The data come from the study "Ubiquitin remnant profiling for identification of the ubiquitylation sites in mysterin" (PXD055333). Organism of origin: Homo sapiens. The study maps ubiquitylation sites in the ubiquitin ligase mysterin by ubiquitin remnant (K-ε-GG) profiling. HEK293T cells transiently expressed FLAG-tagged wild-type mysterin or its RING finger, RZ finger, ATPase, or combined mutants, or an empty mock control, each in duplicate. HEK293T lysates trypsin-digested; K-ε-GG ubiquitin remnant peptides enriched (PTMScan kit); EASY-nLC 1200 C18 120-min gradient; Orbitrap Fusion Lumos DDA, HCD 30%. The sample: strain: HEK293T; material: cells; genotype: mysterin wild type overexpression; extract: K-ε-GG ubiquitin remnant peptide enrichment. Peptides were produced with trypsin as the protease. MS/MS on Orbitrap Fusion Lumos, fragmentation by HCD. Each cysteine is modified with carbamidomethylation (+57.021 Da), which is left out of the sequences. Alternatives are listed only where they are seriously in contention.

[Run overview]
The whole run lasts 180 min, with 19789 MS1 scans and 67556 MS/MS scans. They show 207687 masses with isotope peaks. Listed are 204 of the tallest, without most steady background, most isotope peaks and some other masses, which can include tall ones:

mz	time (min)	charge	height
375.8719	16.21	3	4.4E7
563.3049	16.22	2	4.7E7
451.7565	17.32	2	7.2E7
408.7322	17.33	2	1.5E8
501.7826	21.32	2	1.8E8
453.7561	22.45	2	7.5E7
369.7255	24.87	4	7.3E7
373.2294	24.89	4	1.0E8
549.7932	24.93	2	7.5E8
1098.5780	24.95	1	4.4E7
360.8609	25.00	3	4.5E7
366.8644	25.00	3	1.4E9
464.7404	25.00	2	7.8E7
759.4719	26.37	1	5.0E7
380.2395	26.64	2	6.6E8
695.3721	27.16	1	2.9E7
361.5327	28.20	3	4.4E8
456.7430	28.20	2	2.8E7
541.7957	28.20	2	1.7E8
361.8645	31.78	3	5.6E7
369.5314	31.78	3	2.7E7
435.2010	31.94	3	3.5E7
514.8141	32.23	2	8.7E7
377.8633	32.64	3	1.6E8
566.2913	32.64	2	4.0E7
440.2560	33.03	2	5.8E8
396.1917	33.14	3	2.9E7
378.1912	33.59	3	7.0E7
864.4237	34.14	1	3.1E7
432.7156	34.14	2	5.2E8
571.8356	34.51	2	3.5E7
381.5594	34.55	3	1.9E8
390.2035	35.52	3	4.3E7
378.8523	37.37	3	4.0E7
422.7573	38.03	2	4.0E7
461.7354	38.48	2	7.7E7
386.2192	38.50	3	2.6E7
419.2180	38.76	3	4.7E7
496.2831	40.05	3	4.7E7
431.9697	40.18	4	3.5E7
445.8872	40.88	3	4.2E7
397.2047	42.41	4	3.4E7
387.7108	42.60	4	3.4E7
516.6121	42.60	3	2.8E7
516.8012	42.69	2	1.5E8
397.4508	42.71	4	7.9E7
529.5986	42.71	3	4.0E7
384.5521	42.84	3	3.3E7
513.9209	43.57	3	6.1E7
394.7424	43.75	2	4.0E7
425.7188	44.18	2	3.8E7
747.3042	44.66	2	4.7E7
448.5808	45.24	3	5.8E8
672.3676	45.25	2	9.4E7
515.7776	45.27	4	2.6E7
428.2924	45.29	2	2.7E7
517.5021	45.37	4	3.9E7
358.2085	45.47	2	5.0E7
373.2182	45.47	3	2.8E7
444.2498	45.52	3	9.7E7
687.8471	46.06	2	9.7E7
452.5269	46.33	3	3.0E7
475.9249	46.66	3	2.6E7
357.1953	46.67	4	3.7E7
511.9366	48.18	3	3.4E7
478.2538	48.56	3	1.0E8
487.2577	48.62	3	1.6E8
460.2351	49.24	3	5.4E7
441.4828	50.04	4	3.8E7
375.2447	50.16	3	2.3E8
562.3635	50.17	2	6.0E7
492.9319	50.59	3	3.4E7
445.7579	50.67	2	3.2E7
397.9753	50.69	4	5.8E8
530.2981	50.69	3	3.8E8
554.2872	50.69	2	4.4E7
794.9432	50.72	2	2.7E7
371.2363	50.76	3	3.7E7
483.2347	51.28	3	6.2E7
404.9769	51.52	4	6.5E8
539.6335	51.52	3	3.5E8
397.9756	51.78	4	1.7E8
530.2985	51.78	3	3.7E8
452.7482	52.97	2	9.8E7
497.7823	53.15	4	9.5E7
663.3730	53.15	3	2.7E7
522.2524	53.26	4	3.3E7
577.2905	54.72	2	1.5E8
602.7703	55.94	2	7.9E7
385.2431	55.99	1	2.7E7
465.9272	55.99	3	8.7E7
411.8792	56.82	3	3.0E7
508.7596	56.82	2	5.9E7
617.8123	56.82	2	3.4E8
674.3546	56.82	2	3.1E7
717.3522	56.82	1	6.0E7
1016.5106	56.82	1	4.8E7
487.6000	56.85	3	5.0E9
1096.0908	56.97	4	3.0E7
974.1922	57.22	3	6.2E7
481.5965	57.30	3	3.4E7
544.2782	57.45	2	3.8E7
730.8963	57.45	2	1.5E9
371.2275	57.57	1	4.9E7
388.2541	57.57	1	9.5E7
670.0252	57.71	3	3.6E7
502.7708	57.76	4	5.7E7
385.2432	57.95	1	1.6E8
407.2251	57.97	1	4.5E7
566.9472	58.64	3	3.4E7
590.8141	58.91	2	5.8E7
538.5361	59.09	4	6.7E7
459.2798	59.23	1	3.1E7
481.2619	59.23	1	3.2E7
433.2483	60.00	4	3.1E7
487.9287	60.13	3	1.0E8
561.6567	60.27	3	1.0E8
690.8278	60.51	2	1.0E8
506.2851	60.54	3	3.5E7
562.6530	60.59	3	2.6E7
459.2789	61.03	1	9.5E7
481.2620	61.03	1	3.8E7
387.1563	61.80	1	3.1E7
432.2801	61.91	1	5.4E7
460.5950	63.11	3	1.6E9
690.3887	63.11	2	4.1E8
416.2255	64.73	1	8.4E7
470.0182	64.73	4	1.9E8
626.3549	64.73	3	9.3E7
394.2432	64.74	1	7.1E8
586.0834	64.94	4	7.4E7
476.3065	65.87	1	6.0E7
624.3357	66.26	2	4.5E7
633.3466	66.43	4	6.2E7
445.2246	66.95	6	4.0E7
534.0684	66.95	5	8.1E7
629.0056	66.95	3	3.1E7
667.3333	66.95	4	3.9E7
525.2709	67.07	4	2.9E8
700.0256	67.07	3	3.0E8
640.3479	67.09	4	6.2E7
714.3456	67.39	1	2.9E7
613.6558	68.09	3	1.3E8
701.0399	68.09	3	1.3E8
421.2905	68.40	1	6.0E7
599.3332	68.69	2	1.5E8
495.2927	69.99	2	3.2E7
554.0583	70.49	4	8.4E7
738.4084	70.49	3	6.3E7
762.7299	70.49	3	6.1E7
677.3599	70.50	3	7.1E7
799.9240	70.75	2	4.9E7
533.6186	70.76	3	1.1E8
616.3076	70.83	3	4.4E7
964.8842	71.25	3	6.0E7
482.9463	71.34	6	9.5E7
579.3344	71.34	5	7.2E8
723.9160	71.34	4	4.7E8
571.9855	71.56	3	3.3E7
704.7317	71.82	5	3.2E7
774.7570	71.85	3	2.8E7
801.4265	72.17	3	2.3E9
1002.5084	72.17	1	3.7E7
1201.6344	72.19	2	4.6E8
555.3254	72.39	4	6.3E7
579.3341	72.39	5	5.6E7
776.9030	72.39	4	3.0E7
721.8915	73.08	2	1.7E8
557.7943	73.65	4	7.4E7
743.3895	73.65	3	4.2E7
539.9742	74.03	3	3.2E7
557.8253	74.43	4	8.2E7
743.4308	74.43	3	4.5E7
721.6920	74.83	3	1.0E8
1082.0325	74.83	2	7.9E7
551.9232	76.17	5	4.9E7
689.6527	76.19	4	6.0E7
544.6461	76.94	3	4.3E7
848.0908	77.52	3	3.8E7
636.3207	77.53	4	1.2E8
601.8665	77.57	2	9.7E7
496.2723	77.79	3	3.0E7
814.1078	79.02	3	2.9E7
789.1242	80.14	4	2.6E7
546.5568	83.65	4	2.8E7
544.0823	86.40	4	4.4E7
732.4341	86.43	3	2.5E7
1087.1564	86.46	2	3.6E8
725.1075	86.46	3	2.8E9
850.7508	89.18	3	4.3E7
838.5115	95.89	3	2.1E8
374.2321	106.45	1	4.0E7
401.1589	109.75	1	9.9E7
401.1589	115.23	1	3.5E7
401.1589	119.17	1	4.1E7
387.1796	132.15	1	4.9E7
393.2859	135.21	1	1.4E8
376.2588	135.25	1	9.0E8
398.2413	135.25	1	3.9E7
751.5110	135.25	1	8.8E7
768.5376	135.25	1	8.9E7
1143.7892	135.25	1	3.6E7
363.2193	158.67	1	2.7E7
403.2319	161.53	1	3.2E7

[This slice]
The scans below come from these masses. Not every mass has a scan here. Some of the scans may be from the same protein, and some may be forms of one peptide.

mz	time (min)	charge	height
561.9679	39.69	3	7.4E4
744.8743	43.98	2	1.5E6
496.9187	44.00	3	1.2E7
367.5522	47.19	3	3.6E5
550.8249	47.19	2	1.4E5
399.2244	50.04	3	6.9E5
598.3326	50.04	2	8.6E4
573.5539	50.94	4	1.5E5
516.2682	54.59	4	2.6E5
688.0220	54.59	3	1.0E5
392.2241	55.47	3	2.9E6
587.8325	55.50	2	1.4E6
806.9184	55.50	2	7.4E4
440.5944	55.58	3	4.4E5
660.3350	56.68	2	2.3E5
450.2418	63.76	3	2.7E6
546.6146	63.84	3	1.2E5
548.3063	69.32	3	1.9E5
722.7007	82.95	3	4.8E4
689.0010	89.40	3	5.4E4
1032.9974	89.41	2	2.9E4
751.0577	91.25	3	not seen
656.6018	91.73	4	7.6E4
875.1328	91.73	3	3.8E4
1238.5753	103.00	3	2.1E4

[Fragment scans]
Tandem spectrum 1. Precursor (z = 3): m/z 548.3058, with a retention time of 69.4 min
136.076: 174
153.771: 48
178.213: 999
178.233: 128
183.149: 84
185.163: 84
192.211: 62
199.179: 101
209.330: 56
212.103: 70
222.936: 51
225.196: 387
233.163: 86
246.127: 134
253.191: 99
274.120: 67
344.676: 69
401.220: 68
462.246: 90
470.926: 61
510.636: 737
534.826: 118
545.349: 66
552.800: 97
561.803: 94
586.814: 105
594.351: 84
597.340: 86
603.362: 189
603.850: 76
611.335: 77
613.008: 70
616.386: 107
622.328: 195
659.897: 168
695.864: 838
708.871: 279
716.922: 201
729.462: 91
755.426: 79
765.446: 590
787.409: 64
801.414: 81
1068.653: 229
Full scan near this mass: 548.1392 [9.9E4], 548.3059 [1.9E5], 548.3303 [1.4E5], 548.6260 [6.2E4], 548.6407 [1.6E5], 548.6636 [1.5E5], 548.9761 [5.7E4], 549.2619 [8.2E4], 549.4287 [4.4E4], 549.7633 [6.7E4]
Explained peaks:
ion	m/z
y5	545.35
y7	729.46
y10	1068.65
y10^2	534.83
Candidate sequences:
  MLCAVLEPALNVKGK	60%
From: Ras/Rap GTPase-activating protein SynGAP (SYNGAP1, Q96PV0), if the peptide is right

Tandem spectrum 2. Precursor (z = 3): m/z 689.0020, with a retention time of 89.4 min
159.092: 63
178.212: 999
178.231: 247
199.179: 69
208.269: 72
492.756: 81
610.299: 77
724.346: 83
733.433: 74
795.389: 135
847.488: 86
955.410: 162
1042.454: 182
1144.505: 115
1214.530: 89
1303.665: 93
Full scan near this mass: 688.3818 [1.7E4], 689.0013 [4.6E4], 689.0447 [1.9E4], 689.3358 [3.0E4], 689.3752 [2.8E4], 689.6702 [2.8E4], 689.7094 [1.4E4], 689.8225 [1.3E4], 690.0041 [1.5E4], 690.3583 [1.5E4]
Explained peaks:
ion	m/z
y5	610.30
y6	724.35
y7	795.39
y8	955.41
y9	1042.45
y11	1214.53
Candidate sequences:
  AASVFVLYATSCANNFAMK	90%
From: DNA polymerase epsilon subunit 3 (POLE3, Q9NRF9)

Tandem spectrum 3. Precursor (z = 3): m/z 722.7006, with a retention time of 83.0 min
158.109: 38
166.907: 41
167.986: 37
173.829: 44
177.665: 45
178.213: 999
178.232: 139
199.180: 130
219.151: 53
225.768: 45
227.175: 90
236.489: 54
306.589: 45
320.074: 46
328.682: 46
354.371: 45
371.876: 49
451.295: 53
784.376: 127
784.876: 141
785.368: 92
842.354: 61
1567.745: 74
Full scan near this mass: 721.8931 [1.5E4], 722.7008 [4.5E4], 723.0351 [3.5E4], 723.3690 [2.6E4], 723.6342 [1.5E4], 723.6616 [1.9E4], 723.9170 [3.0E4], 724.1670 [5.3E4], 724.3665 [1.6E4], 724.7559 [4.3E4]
Explained peaks:
ion	m/z
y12	1567.75
y12^2	784.38
b2	227.18
a2	199.18
y12^2+i	784.88
Candidate sequences:
  LLVLCPFSSVCK(gg)DVMQR	60%
From: Ligand of Numb protein X 2 (LNX2, Q8N448), if the peptide is right

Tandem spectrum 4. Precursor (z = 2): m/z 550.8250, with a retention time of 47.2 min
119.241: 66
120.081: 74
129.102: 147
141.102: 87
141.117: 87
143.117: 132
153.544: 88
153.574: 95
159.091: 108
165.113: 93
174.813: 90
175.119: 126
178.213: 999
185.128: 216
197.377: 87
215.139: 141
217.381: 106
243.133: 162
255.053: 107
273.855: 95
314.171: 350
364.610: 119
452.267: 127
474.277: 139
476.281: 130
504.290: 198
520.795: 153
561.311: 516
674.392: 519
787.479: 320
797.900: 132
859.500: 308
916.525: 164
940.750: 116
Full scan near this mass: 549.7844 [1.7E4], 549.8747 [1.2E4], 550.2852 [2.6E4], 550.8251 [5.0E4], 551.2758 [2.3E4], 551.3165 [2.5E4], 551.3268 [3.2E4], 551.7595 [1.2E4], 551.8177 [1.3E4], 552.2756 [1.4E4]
Explained peaks:
ion	m/z
y1	175.12
y3	474.28
y4	561.31
y5	674.39
y6	787.48
y7	916.53
b2	185.13
b3	314.17
Candidate sequences:
  LAELLSGK(gg)R	99%
From: Calpain-15 (CAPN15, O75808)

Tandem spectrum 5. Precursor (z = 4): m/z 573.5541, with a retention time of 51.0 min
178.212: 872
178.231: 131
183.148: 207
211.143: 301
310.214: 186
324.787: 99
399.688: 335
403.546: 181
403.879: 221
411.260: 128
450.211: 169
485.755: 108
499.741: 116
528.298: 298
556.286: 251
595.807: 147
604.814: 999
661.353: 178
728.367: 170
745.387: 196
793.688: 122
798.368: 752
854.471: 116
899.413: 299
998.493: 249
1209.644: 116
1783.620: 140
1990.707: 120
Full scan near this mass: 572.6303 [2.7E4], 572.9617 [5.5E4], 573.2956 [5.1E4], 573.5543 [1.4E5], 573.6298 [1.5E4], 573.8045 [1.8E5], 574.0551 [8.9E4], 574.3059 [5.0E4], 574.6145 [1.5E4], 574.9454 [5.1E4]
Explained peaks:
ion	m/z
y6	798.37
y6^2	399.69
y7	899.41
y7^2	450.21
y8	998.49
y8^2	499.74
y9^2	556.29
y10^2	604.81
y10^3	403.55
y11^2	661.35
b8	728.37
b9^2	485.76
y10-H2O^2	595.81
internal-LP-CO	183.15
internal-LP	211.14
internal-PLV	310.21
internal-PLVT	411.26
y10^3+i	403.88
Candidate sequences:
  TKGPDAASK(gg)LPLVTPHTQCR	60%
  TK(gg)GPDAASKLPLVTPHTQCR	25%
Too few site-determining ions to place the modification firmly.
From: 26S proteasome regulatory subunit 4 (PSMC1, P62191)

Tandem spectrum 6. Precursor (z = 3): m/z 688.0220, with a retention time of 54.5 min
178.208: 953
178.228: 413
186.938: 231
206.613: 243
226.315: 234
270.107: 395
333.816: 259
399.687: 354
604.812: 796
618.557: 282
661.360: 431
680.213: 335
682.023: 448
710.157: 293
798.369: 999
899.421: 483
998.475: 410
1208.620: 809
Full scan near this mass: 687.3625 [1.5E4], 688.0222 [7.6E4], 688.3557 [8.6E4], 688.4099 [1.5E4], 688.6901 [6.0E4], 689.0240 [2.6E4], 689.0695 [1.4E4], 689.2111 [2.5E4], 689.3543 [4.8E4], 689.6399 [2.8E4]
Explained peaks:
ion	m/z
y6	798.37
y6^2	399.69
y7	899.42
y8	998.48
y10	1208.62
y10^2	604.81
y11^2	661.36
b3	270.11
p-H2O^3	682.02
Candidate sequences:
  GPDAASK(gg)LPLVTPHTQCR	90%
From: 26S proteasome regulatory subunit 4 (PSMC1, P62191)

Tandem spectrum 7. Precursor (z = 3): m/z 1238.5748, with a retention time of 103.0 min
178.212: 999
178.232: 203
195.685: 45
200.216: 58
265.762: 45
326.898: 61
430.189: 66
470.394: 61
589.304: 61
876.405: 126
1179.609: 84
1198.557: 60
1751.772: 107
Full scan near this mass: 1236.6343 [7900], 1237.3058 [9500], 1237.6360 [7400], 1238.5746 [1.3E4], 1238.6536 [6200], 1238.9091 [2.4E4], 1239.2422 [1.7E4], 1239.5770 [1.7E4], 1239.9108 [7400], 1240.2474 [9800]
Explained peaks:
ion	m/z
y5	589.30
y10	1179.61
y15	1751.77
y15^2	876.41
Candidate sequences:
  LCK(gg)DGTWTTVLVDDMLPCDEAGCLLFSQAQR	60%
From: Calpain-15 (CAPN15, O75808), if the peptide is right

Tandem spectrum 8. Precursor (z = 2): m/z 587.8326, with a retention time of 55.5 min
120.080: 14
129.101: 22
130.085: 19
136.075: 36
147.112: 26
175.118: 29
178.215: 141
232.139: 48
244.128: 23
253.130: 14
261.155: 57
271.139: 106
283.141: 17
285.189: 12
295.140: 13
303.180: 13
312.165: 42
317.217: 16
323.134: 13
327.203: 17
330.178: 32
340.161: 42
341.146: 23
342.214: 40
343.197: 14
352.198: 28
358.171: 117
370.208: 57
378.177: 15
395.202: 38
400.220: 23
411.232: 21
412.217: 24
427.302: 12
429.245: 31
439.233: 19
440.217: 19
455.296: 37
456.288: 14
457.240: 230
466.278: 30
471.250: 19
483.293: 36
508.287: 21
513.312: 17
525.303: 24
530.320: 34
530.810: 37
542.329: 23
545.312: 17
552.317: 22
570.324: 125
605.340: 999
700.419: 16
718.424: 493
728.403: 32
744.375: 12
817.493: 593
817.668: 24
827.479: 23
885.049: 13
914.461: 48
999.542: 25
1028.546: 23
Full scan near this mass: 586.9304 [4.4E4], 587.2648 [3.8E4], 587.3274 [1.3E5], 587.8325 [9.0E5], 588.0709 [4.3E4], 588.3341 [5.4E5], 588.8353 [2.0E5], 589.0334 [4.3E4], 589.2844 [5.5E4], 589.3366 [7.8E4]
Explained peaks:
ion	m/z
y1	175.12
y2	232.14
y3	395.20
y4	508.29
y5	605.34
y6	718.42
y7	817.49
y8^2	530.32
b2	358.17
b3	457.24
b4	570.32
y3-NH3	378.18
b2-H2O	340.16
b2-NH3	341.15
b3-H2O	439.23
b3-NH3	440.22
b4-H2O	552.32
a2	330.18
a3	429.25
a4	542.33
internal-K(gg)V	342.21
internal-K(gg)VI	455.30
immonium Y	136.08
Candidate sequences:
  DK(gg)VIPLYGR	99%
From: E3 ubiquitin-protein ligase RNF185 (RNF185, Q96GF1)

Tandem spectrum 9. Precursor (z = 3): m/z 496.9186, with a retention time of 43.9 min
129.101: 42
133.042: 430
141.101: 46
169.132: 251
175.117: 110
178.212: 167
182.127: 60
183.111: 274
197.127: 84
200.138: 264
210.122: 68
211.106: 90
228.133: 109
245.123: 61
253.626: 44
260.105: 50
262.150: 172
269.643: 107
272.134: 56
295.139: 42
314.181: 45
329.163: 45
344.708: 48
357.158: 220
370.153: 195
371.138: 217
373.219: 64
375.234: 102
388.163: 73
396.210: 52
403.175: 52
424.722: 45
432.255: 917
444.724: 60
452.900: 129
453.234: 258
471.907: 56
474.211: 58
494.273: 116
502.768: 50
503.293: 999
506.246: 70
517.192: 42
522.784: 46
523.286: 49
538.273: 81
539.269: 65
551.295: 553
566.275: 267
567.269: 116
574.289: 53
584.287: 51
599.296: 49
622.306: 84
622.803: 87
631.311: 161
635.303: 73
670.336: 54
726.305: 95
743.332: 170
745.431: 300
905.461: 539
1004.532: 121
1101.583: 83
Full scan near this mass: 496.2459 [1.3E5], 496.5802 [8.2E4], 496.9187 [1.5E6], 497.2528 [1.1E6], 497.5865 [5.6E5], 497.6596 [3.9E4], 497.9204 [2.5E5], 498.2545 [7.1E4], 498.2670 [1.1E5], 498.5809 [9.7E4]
Explained peaks:
ion	m/z
y1	175.12
y2	262.15
y3	375.23
y4	432.26
y5	503.29
y6	745.43
y6^2	373.22
y7	905.46
y7^2	453.23
y8	1004.53
y8^2	502.77
y9	1101.58
y9^2	551.30
y10^2	631.31
b2	228.13
b3	388.16
b5	584.29
y2-NH3	245.12
y7-NH3^2	444.72
y10-H2O^2	622.31
y10-NH3^2	622.80
b2-H2O	210.12
b2-NH3	211.11
b3-H2O	370.15
b3-NH3	371.14
b5-H2O	566.28
b6-H2O	726.31
a2	200.14
internal-PV-CO	169.13
internal-PV	197.13
internal-VC	260.11
internal-K(gg)A	314.18
internal-VCP	357.16
internal-CK(gg)	403.18
internal-CK(gg)A	474.21
internal-CPVC	517.19
internal-PVCK(gg)	599.30
internal-PVCK(gg)A	670.34
immonium C(cam)	133.04
Candidate sequences:
  QVCPVCK(gg)AGISR	99%
From: E3 ubiquitin-protein ligase RNF185 (RNF185, Q96GF1)

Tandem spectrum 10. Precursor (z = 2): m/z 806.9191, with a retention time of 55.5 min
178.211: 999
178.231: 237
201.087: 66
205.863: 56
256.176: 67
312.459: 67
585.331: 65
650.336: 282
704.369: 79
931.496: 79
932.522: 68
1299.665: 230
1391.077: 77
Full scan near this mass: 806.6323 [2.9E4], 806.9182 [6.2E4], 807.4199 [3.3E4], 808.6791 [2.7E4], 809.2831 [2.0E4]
Explained peaks:
ion	m/z
y5	704.37
y7	931.50
y11	1299.67
y11^2	650.34
b2	201.09
Candidate sequences:
  EALPDGVNISK(gg)EAR	90%
From: DNA polymerase epsilon subunit 3 (POLE3, Q9NRF9)

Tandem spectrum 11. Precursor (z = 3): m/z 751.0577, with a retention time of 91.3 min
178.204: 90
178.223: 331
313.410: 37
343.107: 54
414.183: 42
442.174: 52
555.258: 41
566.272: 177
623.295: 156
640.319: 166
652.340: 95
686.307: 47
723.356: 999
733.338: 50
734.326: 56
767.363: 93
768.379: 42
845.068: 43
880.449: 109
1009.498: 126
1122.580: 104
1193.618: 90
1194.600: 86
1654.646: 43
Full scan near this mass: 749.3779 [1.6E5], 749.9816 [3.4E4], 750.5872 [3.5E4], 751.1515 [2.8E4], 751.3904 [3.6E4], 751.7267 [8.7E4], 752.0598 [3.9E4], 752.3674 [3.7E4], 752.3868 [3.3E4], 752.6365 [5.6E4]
Explained peaks:
ion	m/z
y5	652.34
y6	767.36
y7	880.45
y8	1009.50
y9	1122.58
y10	1193.62
b3-NH3	343.11
b4-NH3	442.17
b5-NH3	555.26
b6-NH3	686.31
Candidate sequences:
  QACVLMIK(gg)ALELDSNLYR	90%
From: Myosin-9 (MYH9, P35579)

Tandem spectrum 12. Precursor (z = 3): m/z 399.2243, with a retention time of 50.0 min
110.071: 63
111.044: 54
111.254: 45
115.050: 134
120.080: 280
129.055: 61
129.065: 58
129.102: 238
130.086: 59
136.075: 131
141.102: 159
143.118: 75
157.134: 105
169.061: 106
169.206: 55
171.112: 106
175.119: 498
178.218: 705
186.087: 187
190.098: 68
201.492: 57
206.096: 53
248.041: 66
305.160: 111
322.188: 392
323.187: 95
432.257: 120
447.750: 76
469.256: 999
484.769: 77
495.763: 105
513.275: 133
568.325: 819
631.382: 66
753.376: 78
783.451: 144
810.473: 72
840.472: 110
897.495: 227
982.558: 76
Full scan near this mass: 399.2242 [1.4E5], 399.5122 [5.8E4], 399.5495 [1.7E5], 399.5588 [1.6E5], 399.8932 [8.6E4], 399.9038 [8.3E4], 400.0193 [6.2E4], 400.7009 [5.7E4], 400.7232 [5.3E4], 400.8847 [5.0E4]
Explained peaks:
ion	m/z
y1	175.12
y2	322.19
y3	469.26
y4	568.33
y5	810.47
y6	897.50
y7^2	513.28
b2	171.11
y2-NH3	305.16
a2	143.12
internal-GQ	186.09
immonium F	120.08
Candidate sequences:
  IGQSK(gg)VFFR	99%
From: Myosin-9 (MYH9, P35579)

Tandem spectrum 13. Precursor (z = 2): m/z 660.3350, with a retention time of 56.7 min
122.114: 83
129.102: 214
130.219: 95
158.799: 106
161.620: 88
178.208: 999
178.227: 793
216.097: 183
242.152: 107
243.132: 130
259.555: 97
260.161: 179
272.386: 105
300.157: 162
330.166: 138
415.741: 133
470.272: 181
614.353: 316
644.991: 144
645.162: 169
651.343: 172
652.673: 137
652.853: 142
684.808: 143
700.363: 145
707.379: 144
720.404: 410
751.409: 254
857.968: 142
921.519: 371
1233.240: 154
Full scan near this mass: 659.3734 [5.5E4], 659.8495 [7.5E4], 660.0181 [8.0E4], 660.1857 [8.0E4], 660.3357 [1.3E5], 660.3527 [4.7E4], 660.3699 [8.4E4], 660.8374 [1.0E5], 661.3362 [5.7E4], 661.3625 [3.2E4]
Explained peaks:
ion	m/z
y2	260.16
b3	470.27
b5	700.36
y2-H2O	242.15
y2-NH3	243.13
y3-NH3	330.17
Candidate sequences:
  INK(gg)TEICSQL	90%
From: STEAP1 protein (STEAP1, Q9UHE8)

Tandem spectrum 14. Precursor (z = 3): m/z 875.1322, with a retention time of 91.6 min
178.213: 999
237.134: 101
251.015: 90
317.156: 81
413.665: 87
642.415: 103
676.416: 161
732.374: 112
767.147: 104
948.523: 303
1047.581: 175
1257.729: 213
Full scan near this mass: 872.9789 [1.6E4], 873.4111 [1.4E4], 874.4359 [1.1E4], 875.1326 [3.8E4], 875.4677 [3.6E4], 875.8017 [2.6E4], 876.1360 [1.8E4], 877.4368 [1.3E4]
Explained peaks:
ion	m/z
y7	948.52
y8	1047.58
y10	1257.73
b2	237.13
b7	676.42
b14^2	732.37
Candidate sequences:
  VHAVIGVLMDDTDPLVTVMK(gg)VEK	85%
From: 26S proteasome regulatory subunit 4 (PSMC1, P62191)

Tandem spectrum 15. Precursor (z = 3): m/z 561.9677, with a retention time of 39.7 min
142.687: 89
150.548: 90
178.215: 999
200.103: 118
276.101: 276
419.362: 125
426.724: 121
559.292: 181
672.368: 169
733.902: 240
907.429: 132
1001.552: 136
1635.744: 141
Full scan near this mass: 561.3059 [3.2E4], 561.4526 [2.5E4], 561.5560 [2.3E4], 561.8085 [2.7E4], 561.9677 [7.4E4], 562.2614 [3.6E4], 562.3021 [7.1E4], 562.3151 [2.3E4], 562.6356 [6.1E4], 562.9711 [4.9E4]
Explained peaks:
ion	m/z
y4	559.29
y5	672.37
y7	1001.55
b2	200.10
y11-H2O^2	733.90
Candidate sequences:
  AQQQLNSK(gg)LQQQR	90%
From: STE20-like serine/threonine-protein kinase (SLK, Q9H2G2)

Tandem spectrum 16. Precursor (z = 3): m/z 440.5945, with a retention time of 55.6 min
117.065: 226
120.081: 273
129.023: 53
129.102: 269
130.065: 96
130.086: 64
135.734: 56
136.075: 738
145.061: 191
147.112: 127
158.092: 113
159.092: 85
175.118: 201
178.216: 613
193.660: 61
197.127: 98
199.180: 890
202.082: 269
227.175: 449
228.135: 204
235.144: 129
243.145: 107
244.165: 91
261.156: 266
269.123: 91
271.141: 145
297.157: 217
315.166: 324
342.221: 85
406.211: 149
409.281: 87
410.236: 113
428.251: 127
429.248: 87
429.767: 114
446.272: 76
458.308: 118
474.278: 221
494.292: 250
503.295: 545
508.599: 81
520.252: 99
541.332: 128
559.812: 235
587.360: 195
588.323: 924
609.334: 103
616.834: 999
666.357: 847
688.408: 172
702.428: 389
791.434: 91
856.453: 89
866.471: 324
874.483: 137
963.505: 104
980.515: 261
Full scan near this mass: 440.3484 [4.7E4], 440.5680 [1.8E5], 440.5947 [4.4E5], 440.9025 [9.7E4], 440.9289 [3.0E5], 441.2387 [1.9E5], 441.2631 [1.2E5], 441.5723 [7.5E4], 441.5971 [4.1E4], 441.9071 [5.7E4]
Explained peaks:
ion	m/z
y1	147.11
y2	261.16
y3	503.30
y4	666.36
y6	866.47
y7	980.52
b2	227.18
b5	541.33
y1-H2O	129.10
y1-NH3	130.09
y2-H2O	243.15
a2	199.18
internal-INS-H2O	297.16
internal-INS	315.17
internal-IINS	428.25
internal-YK(gg)N	520.25
immonium Y	136.08
Candidate sequences:
  LIINSLYK(gg)NK	99%
From: Endoplasmin (HSP90B1, P14625)

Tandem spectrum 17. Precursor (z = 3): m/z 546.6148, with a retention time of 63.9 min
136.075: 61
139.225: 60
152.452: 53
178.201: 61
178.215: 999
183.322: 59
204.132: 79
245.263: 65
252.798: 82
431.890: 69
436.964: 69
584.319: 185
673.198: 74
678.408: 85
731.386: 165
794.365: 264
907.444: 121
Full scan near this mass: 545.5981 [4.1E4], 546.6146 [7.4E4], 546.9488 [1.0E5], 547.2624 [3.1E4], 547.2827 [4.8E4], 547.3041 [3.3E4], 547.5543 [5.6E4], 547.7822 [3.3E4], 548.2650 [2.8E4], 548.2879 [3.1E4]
Explained peaks:
ion	m/z
y7	794.37
y8	907.44
b5	584.32
b6	731.39
Candidate sequences:
  K(gg)AAQAFLSDWTASK	60%
From: Calpain-15 (CAPN15, O75808), if the peptide is right

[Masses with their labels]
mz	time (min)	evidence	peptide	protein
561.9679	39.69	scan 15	AQQQLNSK(gg)LQQQR	SLK
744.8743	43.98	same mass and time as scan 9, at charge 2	QVCPVCK(gg)AGISR	RNF185
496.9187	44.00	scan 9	QVCPVCK(gg)AGISR	RNF185
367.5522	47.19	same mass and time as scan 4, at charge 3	LAELLSGK(gg)R	CAPN15
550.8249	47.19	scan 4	LAELLSGK(gg)R	CAPN15
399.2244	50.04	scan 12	IGQSK(gg)VFFR	MYH9
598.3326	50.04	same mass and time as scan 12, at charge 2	IGQSK(gg)VFFR	MYH9
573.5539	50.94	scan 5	TKGPDAASK(gg)LPLVTPHTQCR (site uncertain)	PSMC1
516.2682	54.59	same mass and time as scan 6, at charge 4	GPDAASK(gg)LPLVTPHTQCR	PSMC1
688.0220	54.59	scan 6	GPDAASK(gg)LPLVTPHTQCR	PSMC1
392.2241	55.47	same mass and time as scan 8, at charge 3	DK(gg)VIPLYGR	RNF185
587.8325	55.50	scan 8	DK(gg)VIPLYGR	RNF185
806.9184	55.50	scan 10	EALPDGVNISK(gg)EAR	POLE3
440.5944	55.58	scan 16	LIINSLYK(gg)NK	HSP90B1
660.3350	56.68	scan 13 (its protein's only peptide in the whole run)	INK(gg)TEICSQL	STEAP1 (rests on one peptide)
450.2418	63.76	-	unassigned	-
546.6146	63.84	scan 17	K(gg)AAQAFLSDWTASK (uncertain)	CAPN15, if the peptide is right
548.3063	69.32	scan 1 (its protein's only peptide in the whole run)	MLCAVLEPALNVKGK (uncertain)	SYNGAP1, if the peptide is right (rests on one peptide)
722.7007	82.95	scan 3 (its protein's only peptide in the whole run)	LLVLCPFSSVCK(gg)DVMQR (uncertain)	LNX2, if the peptide is right (rests on one peptide)
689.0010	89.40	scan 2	AASVFVLYATSCANNFAMK	POLE3
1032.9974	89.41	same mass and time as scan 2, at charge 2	AASVFVLYATSCANNFAMK	POLE3
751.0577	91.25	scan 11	QACVLMIK(gg)ALELDSNLYR	MYH9
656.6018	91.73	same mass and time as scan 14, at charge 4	VHAVIGVLMDDTDPLVTVMK(gg)VEK	PSMC1
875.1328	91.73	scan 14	VHAVIGVLMDDTDPLVTVMK(gg)VEK	PSMC1
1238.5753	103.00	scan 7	LCK(gg)DGTWTTVLVDDMLPCDEAGCLLFSQAQR (uncertain)	CAPN15, if the peptide is right

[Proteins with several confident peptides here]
- Scans 2 and 10: 2 peptides of DNA polymerase epsilon subunit 3 (POLE3, Q9NRF9). These scans cover residues 21-34 and 40-58 of its 147 residues.
- Scans 5, 6 and 14: 3 peptides of 26S proteasome regulatory subunit 4 (PSMC1, P62191). These scans cover residues 40-59 and 156-178 of its 440 residues.
- Scans 8 and 9: 2 peptides of E3 ubiquitin-protein ligase RNF185 (RNF185, Q96GF1). These scans cover residues 74-94 of its 192 residues.
- Scans 11 and 12: 2 peptides of Myosin-9 (MYH9, P35579). These scans cover residues 738-764 of its 1960 residues.